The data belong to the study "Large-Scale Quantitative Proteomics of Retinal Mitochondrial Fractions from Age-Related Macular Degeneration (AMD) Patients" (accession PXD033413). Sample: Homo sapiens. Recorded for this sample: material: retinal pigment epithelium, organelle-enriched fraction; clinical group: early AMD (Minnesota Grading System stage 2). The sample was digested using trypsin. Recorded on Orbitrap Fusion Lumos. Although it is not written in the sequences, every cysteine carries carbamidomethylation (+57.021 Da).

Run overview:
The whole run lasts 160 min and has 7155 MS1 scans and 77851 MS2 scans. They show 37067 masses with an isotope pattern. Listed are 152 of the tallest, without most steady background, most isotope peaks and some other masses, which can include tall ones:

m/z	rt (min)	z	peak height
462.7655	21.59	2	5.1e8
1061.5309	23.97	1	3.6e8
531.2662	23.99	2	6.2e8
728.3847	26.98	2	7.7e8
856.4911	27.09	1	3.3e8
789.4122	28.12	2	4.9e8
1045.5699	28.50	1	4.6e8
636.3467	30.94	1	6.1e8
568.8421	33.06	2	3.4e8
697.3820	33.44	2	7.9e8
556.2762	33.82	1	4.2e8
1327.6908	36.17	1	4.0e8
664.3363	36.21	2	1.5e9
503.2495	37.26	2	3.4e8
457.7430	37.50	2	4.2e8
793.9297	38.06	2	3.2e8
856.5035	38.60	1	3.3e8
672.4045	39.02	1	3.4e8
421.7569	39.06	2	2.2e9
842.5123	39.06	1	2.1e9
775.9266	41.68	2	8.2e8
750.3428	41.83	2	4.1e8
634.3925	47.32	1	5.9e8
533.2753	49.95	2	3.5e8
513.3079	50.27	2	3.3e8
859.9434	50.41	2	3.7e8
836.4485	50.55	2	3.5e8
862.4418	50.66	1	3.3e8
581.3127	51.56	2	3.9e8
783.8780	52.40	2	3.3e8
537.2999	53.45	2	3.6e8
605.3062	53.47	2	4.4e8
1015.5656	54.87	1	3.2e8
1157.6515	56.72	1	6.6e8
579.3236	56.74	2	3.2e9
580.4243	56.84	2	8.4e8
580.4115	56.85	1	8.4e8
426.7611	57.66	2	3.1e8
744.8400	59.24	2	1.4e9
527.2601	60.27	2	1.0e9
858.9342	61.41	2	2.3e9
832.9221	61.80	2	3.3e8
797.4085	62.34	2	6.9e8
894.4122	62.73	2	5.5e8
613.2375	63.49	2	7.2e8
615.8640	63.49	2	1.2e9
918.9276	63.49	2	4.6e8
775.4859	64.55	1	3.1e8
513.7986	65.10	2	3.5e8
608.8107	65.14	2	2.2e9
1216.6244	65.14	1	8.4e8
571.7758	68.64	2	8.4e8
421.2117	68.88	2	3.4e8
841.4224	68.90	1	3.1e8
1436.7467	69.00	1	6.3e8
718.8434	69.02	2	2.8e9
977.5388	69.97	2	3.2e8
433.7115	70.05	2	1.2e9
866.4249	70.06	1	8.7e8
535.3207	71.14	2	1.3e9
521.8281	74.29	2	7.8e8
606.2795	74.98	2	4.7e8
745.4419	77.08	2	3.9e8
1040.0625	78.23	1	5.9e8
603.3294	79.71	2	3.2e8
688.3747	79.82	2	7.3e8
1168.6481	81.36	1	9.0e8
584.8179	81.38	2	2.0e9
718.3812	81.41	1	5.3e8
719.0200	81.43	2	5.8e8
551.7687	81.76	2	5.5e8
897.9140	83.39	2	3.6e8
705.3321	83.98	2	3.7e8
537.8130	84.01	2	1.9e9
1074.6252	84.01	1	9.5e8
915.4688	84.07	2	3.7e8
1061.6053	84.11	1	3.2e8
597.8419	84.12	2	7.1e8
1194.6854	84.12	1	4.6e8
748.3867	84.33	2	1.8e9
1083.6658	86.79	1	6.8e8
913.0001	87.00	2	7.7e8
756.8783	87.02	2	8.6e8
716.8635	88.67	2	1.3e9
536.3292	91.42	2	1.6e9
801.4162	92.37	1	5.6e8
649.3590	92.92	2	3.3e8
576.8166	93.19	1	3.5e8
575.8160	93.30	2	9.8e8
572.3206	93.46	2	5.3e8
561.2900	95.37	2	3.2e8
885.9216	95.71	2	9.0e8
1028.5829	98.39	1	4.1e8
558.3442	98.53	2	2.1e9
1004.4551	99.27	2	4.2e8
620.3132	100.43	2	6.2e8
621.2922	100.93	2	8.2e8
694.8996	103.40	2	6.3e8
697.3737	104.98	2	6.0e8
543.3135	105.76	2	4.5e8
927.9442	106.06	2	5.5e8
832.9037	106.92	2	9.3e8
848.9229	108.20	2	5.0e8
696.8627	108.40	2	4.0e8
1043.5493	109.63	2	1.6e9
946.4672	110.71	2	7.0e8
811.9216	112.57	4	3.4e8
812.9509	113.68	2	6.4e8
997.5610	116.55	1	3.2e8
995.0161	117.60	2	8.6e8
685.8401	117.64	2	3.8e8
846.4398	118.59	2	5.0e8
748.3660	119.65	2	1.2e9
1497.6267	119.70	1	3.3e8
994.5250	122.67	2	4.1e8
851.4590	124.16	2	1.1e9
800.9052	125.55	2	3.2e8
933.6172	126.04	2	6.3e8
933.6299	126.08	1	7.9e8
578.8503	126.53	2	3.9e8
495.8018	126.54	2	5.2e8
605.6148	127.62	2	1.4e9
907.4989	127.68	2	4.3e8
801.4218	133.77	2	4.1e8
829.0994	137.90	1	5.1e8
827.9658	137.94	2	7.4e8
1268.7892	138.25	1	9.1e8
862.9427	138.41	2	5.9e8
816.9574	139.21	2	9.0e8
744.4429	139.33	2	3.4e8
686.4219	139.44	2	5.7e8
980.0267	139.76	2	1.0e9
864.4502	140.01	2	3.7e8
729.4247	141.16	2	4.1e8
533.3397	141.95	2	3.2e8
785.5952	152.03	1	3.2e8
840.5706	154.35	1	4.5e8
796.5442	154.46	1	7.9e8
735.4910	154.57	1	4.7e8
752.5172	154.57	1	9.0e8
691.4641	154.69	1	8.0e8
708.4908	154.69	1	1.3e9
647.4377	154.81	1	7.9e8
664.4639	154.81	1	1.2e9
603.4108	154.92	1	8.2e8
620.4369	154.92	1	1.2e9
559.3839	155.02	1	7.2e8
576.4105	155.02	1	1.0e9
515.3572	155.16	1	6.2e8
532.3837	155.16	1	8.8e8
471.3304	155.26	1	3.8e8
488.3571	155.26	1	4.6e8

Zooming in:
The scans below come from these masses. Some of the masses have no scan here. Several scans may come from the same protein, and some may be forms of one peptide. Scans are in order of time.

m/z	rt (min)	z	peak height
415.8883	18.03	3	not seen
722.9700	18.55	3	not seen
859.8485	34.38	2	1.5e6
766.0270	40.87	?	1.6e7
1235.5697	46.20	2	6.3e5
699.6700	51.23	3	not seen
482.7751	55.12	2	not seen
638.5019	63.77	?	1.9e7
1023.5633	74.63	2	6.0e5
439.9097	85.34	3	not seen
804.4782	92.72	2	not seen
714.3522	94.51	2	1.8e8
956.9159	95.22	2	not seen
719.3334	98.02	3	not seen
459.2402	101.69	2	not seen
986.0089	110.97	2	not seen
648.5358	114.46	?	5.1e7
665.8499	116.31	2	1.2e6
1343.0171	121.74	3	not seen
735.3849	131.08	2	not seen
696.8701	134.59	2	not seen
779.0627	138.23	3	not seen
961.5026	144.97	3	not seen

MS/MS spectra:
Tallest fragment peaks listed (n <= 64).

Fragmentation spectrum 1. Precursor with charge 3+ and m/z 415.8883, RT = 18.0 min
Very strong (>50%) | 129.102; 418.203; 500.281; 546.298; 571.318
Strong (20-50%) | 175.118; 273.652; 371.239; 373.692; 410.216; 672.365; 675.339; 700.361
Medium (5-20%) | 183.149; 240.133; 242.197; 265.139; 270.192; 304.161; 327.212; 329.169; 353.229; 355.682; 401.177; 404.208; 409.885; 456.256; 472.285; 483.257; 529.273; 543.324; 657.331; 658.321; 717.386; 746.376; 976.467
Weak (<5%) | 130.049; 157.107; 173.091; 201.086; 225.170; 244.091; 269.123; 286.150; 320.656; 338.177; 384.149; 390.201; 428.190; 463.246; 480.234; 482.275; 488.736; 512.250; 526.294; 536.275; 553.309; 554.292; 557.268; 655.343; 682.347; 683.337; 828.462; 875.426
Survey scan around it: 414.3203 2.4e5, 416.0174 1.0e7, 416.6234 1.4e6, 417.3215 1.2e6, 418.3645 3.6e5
Candidates:
1. RITEAEKNER - almost certain, 99%
Protein: Ezrin (EZR, P15311)
Marked peaks: y3 = 418.20, b4 = 500.28, y4 = 546.30, b5 = 571.32, b6 = 700.36, y5 = 675.34, y1 = 175.12, a6 = 672.37, b3 = 371.24, prec-NH3³⁺ = 410.22, y6²⁺ = 373.69, y4²⁺ = 273.65, prec-H2O³⁺ = 409.89, a4 = 472.29, y2 = 304.16, a5 = 543.32, y4-NH3²⁺ = 265.14, y6 = 746.38, y5-H2O²⁺ = 329.17, b3-H2O = 353.23, y3-NH3 = 401.18, b2 = 270.19, y5-H2O = 657.33, y4-NH3 = 529.27, b4-NH3 = 483.26, a2 = 242.20, y8 = 976.47, b5-NH3 = 554.29, y7 = 875.43, int EA-CO = 173.09, b7 = 828.46, y1-H2O = 157.11, int NE = 244.09, b6-NH3 = 683.34, b5-H2O = 553.31, b4-H2O = 482.28, b6-H2O = 682.35, int EA = 201.09, b9²⁺ = 536.28, y2-H2O = 286.15, y5²⁺ = 338.18, y8²⁺ = 488.74

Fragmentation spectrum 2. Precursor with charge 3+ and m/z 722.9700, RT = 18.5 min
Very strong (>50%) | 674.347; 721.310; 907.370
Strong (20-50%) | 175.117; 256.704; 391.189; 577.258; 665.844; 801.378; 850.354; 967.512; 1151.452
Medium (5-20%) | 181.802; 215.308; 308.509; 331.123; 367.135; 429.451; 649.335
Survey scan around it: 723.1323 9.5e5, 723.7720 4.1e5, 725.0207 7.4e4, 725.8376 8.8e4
Candidates:
1. KGDVEGSQSQDEGEGSGESER - highly likely, 90%
Protein: Structural maintenance of chromosomes protein 3 (SMC3, Q9UQE7)
Marked peaks: y7 = 721.31, y9 = 907.37, y11 = 1151.45, y8 = 850.35, b8 = 801.38, y5 = 577.26, y3 = 391.19, y1 = 175.12, int SQD = 331.12

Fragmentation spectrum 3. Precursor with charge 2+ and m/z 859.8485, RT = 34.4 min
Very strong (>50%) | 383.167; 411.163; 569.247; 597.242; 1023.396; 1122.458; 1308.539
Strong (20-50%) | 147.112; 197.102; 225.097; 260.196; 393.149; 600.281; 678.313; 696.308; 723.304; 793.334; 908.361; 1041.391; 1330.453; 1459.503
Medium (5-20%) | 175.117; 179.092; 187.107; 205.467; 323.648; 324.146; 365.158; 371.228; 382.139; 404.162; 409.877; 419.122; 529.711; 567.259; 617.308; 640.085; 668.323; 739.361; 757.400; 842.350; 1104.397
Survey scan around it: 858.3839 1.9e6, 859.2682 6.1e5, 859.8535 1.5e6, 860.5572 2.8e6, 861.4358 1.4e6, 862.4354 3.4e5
Candidates:
1. GESHWVDDDCEEIK - almost certain, 99%
Protein: Autotaxin (ENPP2, Q13822)
Marked peaks: y9 = 1122.46, y10 = 1308.54, y8 = 1023.40, b4 = 411.16, a5 = 569.25, b5 = 597.24, a4 = 383.17, y1 = 147.11, b6 = 696.31, y2 = 260.20, y5 = 678.31, b4-H2O = 393.15, b12 = 1459.50, b11 = 1330.45, b9 = 1041.39, int SH = 225.10, y7 = 908.36, int SH-CO = 197.10, y6 = 793.33, y11²⁺ = 723.30, int CEE = 419.12, y3-H2O = 371.23, int HW = 324.15

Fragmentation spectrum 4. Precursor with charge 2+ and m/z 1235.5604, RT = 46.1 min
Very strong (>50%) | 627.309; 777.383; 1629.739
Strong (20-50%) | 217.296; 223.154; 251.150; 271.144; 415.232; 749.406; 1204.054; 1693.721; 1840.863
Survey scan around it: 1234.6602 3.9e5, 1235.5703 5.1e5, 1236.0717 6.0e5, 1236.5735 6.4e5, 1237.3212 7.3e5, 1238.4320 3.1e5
Candidates:
1. HISPDQVPVEYGGTM[Oxidation]TDPDGNPK - about even, 60%
2. another sequence or form - about even, 40%
Protein: SEC14-like protein 2 (SEC14L2, O76054), if the peptide is right
Marked peaks: y6 = 627.31, b7 = 777.38, y16-CH4SO = 1629.74, y16 = 1693.72, a2 = 223.15, y4 = 415.23, b2 = 251.15

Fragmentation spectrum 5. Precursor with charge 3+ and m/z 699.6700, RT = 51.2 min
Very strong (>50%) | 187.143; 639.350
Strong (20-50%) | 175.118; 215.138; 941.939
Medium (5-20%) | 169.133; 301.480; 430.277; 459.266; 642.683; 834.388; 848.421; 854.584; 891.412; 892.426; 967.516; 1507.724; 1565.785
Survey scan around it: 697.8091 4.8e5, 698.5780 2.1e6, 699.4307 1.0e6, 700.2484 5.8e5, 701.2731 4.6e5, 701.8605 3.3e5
Candidates:
1. TLTNDCDPGRPPEVDAALR - highly likely, 90%
Protein: Arylsulfatase D (ARSD, P51689)
Marked peaks: y12²⁺ = 639.35, a2 = 187.14, y17²⁺ = 941.94, b2 = 215.14, y1 = 175.12, y9 = 967.52, y4 = 430.28, y15²⁺ = 834.39, y16²⁺ = 891.41

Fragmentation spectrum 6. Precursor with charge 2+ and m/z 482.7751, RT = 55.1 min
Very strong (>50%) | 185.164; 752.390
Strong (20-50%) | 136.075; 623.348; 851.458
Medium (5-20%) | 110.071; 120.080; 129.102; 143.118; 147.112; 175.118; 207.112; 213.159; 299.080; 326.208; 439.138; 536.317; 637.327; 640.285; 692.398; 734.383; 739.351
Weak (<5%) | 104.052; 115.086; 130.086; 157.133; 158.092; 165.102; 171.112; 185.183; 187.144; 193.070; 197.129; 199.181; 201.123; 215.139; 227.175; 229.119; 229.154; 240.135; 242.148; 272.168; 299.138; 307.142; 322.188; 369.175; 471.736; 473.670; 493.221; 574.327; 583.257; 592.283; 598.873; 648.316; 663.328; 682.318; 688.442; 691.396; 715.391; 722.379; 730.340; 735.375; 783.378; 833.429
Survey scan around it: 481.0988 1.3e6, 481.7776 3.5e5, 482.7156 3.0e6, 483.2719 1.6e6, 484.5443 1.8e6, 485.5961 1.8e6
Candidates:
1. IVESTLFR - almost certain, 99%
Protein: Dedicator of cytokinesis protein 5 (DOCK5, Q9H7D0)
Marked peaks: y6 = 752.39, a2 = 185.16, y5 = 623.35, y7 = 851.46, b2 = 213.16, imm F = 120.08, y1 = 175.12, y6-H2O = 734.38, y4 = 536.32, y1-NH3 = 158.09, int TL-H2O = 197.13, int VE-CO = 201.12, int VE = 229.12, int TL = 215.14, int TL-CO = 187.14, y2 = 322.19

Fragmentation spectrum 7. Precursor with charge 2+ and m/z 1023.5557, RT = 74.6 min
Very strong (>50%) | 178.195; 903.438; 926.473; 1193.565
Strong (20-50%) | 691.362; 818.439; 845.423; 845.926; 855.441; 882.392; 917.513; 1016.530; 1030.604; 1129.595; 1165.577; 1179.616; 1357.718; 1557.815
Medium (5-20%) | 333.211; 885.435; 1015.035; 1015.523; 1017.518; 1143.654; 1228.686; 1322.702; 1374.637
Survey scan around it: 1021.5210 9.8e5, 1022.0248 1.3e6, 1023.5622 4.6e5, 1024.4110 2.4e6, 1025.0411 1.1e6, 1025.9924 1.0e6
Candidates:
1. KVNFTVEVLLPDKASEEK - highly likely, 90%
Protein: SEC14-like protein 2 (SEC14L2, O76054)
Marked peaks: y8 = 903.44, y6 = 691.36, y12 = 1357.72, y9 = 1016.53, y10 = 1129.60, b9 = 1030.60, y14 = 1557.82, b8 = 917.51, b7 = 818.44, y11 = 1228.69, prec-NH3²⁺ = 1015.04, y8-H2O = 885.44

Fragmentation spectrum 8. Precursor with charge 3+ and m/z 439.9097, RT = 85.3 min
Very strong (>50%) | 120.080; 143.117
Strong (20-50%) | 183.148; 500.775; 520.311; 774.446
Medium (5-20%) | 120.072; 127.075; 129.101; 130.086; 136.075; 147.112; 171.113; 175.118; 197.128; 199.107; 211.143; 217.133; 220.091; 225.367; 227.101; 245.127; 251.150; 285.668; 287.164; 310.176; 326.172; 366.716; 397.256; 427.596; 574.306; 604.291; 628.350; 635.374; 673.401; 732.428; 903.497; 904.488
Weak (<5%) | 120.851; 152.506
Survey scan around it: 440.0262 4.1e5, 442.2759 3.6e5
Candidates:
1. GIFPETYIHLK - almost certain, 99%
Protein: Dedicator of cytokinesis protein 5 (DOCK5, Q9H7D0)
Marked peaks: imm F = 120.08, a2 = 143.12, y6 = 774.45, y8²⁺ = 500.78, y7 = 903.50, int PE-CO = 199.11, y3 = 397.26, int FP-CO = 217.13, y1 = 147.11, int PE = 227.10, imm Y = 136.08, int FP = 245.13, y1-NH3 = 130.09, y1-H2O = 129.10, y9²⁺ = 574.31, int IH = 251.15, b2 = 171.11, y5 = 673.40

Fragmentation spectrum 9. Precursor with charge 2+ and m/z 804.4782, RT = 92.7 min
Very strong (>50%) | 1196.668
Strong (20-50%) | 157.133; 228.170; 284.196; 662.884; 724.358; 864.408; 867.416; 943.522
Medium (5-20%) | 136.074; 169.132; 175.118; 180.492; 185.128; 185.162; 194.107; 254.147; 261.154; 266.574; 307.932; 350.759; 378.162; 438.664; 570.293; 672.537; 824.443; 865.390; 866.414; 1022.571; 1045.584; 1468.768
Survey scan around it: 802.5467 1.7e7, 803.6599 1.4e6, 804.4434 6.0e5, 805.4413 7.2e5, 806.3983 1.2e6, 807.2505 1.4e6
Candidates:
1. AIVKPGVPMEIVLNK - highly likely, 90%
Protein: Hypoxia up-regulated protein 1 (HYOU1, Q9Y4L1)
Marked peaks: y11 = 1196.67, int VK = 228.17, y8 = 943.52, b3 = 284.20, y12²⁺ = 662.88, a2 = 157.13, b2 = 185.13, b10 = 1022.57, int PMEIV = 570.29, y2 = 261.15, int PGV = 254.15

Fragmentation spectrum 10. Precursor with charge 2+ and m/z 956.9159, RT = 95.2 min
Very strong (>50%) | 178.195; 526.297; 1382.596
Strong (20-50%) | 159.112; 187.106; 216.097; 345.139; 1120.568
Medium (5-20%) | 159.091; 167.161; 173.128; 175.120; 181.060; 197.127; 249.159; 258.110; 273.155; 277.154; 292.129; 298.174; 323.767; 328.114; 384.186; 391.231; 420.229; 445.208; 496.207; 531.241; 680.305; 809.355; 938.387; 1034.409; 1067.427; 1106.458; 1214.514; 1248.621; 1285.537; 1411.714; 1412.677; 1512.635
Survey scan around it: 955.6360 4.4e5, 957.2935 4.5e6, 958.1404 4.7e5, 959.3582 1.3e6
Candidates:
1. SVSQEPAFEEEMEAAMK - almost certain, 99%
Protein: Sorting nexin-19 (SNX19, Q92543)
Marked peaks: y12 = 1382.60, a2 = 159.11, b2 = 187.11, int SQE = 345.14, y6 = 680.31, y10 = 1214.51, b5 = 531.24, y7 = 809.36, y4 = 420.23, y11 = 1285.54, y8 = 938.39, b4-H2O = 384.19, y9 = 1067.43, int EPAF = 445.21

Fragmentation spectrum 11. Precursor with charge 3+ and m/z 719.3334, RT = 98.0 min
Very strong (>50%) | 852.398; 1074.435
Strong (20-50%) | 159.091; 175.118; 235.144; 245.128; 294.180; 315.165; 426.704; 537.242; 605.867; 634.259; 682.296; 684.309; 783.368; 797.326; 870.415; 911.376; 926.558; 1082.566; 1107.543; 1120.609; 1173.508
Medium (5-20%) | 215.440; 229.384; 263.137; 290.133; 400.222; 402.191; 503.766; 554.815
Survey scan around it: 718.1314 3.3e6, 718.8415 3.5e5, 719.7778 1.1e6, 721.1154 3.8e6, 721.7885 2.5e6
Candidates:
1. HLGNDFVSIVYNDSGEDFK - almost certain, 99%
Protein: Tuberin (TSC2, P49815)
Marked peaks: b8-H2O = 852.40, y9 = 1074.44, b6 = 684.31, y7 = 797.33, y8 = 911.38, y10 = 1173.51, b5 = 537.24, b8 = 870.42, y2 = 294.18, b7 = 783.37, y6 = 682.30, int VY-CO = 235.14, b8-H2O²⁺ = 426.70, b10 = 1082.57, int VY = 263.14

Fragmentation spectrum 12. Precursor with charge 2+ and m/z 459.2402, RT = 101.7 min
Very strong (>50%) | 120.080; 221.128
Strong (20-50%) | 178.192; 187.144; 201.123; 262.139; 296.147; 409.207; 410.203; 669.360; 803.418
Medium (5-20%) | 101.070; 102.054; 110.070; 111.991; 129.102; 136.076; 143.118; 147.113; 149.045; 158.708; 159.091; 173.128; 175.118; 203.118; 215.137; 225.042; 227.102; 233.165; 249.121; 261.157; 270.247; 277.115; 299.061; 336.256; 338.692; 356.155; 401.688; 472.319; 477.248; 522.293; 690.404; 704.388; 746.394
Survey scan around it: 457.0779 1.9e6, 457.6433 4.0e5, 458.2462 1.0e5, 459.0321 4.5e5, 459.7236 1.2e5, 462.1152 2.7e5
Candidates:
1. TFFLFDK - almost certain, 99%
Protein: Pleckstrin homology domain-containing family G member 3 (PLEKHG3, A1L390)
Marked peaks: a2 = 221.13, imm F = 120.08, y5 = 669.36, y3 = 409.21, y2 = 262.14, y1 = 147.11, y1-H2O = 129.10, y4 = 522.29, b2 = 249.12

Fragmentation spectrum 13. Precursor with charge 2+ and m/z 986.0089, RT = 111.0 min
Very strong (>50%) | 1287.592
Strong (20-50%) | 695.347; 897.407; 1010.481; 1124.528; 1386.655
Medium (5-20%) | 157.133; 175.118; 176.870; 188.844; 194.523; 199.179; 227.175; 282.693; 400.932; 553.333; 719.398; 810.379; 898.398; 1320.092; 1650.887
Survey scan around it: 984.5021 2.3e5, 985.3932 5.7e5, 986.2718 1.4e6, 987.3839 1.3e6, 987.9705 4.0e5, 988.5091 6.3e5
Candidates:
1. ILASSLVYNISDGQFTSR - almost certain, 99%
Protein: Isoform 5 of Probable E3 ubiquitin-protein ligase HECTD4 (HECTD4, Q9Y4D8-5)
Marked peaks: y11 = 1287.59, y12 = 1386.66, y6 = 695.35, y8 = 897.41, y10 = 1124.53, y9 = 1010.48, b2 = 227.18, a2 = 199.18, y7 = 810.38, y1 = 175.12

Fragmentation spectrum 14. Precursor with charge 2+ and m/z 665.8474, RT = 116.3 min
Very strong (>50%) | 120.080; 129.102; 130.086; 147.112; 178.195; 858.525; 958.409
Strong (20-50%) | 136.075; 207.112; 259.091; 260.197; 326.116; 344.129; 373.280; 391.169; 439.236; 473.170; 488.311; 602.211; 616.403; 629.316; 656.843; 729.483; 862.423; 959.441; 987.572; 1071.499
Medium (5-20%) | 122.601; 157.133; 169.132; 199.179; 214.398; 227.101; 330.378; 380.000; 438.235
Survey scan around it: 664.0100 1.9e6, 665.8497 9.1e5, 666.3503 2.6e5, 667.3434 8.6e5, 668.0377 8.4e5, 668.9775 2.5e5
Candidates:
1. [Gln->pyro-Glu]-QTMEELKDLLK - almost certain, 99%
Protein: Hepatocyte growth factor-regulated tyrosine kinase substrate (HGS, O14964)
Marked peaks: y1 = 147.11, b8 = 958.41, y1-H2O = 129.10, y7 = 858.53, y1-NH3 = 130.09, y6 = 729.48, b9 = 1071.50, b3 = 344.13, prec-H2O²⁺ = 656.84, b3-H2O = 326.12, y3 = 373.28, y5 = 616.40, b5 = 602.21, y4 = 488.31, y2 = 260.20, b4 = 473.17, y8 = 987.57, int EE = 259.09

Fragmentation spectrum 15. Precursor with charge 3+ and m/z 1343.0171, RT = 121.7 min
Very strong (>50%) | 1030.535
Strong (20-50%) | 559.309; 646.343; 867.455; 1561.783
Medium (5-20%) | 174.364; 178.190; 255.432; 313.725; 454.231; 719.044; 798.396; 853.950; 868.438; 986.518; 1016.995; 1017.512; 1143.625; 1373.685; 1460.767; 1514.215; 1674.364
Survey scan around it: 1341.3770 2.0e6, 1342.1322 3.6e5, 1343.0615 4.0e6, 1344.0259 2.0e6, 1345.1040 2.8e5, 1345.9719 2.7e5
Candidates: unidentified
A peptide near this m/z would explain some peaks: SKPSEPIQPVNTWEISSLPSSTVTSETLPSSLSPSVEK, 3+, precursor 1342.68. Ions: y5 = 559.31, y6 = 646.34, b8 = 867.46, y10 = 1030.54, y11 = 1143.63

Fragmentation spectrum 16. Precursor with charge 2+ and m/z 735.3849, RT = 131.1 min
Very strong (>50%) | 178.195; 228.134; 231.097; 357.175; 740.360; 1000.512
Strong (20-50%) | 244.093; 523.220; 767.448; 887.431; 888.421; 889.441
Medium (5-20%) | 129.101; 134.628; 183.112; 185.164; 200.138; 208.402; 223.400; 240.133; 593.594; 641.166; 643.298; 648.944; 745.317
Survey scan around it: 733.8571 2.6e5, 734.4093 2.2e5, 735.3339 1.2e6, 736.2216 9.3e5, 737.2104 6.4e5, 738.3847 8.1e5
Candidates:
1. LNEILFPFYDAK - almost certain, 99%
Protein: 1-phosphatidylinositol 4,5-bisphosphate phosphodiesterase beta-4 (PLCB4, Q15147)
Marked peaks: y6 = 740.36, b3 = 357.18, b2 = 228.13, y8 = 1000.51, y7 = 887.43, int PFYD = 523.22, int NE = 244.09, y5 = 643.30, a2 = 200.14, y1-H2O = 129.10

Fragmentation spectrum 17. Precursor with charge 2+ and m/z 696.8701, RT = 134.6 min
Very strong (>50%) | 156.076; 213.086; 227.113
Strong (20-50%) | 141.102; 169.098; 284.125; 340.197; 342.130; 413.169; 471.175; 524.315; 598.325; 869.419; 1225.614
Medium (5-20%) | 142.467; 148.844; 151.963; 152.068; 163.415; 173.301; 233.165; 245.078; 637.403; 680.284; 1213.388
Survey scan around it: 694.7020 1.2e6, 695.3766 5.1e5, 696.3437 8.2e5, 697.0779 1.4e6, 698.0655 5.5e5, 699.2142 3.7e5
Candidates:
1. APDEETLIALLAH - almost certain, 99%
Protein: Peptidyl-tRNA hydrolase 2, mitochondrial (PTRH2, Q9Y3E5)
Marked peaks: y1 = 156.08, y2 = 227.11, int PD = 213.09, y5 = 524.32, int PDE = 342.13, a2 = 141.10, b4 = 413.17, b2 = 169.10, y3 = 340.20, b3 = 284.13, b8 = 869.42, int DE = 245.08, y6 = 637.40

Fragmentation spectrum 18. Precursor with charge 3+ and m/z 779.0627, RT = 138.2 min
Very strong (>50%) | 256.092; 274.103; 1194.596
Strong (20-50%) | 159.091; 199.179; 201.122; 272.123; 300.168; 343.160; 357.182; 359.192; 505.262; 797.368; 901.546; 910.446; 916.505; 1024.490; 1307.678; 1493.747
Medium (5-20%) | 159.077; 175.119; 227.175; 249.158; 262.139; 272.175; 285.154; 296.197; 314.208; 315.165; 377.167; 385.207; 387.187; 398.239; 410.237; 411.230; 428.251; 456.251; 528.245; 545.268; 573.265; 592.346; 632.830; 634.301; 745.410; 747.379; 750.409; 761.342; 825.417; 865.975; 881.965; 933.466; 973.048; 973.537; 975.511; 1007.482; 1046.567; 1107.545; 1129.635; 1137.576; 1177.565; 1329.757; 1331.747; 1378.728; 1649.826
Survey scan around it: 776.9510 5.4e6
Candidates:
1. GTDLWLGVDALGLNIYEKDDK - almost certain, 99%
Protein: Ezrin (EZR, P15311)
Marked peaks: y10 = 1194.60, b3-H2O = 256.09, b3 = 274.10, y8 = 1024.49, imm W = 159.09, y11 = 1307.68, y6 = 797.37, int GVDA = 343.16, int GVD = 272.12, a4 = 359.19, y13 = 1493.75, y4 = 505.26, int LW = 300.17, y7 = 910.45, y16²⁺ = 881.97, y15²⁺ = 825.42, int LW-CO = 272.18, y2 = 262.14, y12 = 1378.73, y9 = 1137.58, y15 = 1649.83, y3 = 377.17, y13²⁺ = 747.38, b4 = 387.19, b5 = 573.27, y5 = 634.30, a5 = 545.27, y10-NH3 = 1177.57, int LGVD = 385.21, y8-NH3 = 1007.48, int LGLN = 398.24, int GLN = 285.15, b2 = 159.08

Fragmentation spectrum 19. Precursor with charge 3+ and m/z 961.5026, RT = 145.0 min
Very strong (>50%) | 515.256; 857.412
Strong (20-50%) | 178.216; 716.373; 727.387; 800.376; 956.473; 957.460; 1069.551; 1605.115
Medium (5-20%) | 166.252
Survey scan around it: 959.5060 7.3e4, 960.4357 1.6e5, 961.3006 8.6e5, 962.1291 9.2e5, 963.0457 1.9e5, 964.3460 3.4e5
Candidates:
1. VIGEPTSLMDVFPTVVQLVGGEVPQDR - about even, 60%
2. another sequence or form - about even, 40%
Protein: Arylsulfatase D (ARSD, P51689), if the peptide is right
Marked peaks: y8 = 857.41, y4 = 515.26, y7 = 800.38, y9 = 956.47, y10 = 1069.55

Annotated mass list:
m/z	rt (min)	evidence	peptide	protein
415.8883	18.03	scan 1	RITEAEKNER	EZR
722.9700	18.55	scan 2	KGDVEGSQSQDEGEGSGESER	SMC3
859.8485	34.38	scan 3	GESHWVDDDCEEIK	ENPP2
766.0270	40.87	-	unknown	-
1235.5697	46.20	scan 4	HISPDQVPVEYGGTM[Oxidation]TDPDGNPK (uncertain)	SEC14L2, if the peptide is right
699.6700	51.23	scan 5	TLTNDCDPGRPPEVDAALR	ARSD
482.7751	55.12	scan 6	IVESTLFR	DOCK5
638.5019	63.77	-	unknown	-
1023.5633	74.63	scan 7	KVNFTVEVLLPDKASEEK	SEC14L2
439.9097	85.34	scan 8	GIFPETYIHLK	DOCK5
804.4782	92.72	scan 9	AIVKPGVPMEIVLNK	HYOU1
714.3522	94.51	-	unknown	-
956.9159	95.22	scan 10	SVSQEPAFEEEMEAAMK	SNX19
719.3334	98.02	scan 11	HLGNDFVSIVYNDSGEDFK	TSC2
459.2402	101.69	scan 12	TFFLFDK	PLEKHG3
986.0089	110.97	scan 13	ILASSLVYNISDGQFTSR	HECTD4
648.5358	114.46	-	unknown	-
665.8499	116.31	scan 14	[Gln->pyro-Glu]-QTMEELKDLLK	HGS
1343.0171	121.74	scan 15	unknown	-
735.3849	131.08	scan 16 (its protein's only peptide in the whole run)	LNEILFPFYDAK	PLCB4 (rests on one peptide)
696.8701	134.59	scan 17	APDEETLIALLAH	PTRH2
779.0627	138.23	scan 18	GTDLWLGVDALGLNIYEKDDK	EZR
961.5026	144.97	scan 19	VIGEPTSLMDVFPTVVQLVGGEVPQDR (uncertain)	ARSD, if the peptide is right

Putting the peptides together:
- Scans 1 and 18: 2 peptides of Ezrin (EZR, P15311). These scans cover residues 213-233 and 517-526 of its 586 residues.
- Scans 6 and 8: 2 peptides of Dedicator of cytokinesis protein 5 (DOCK5, Q9H7D0). These scans cover residues 57-67 and 863-870 of its 1870 residues.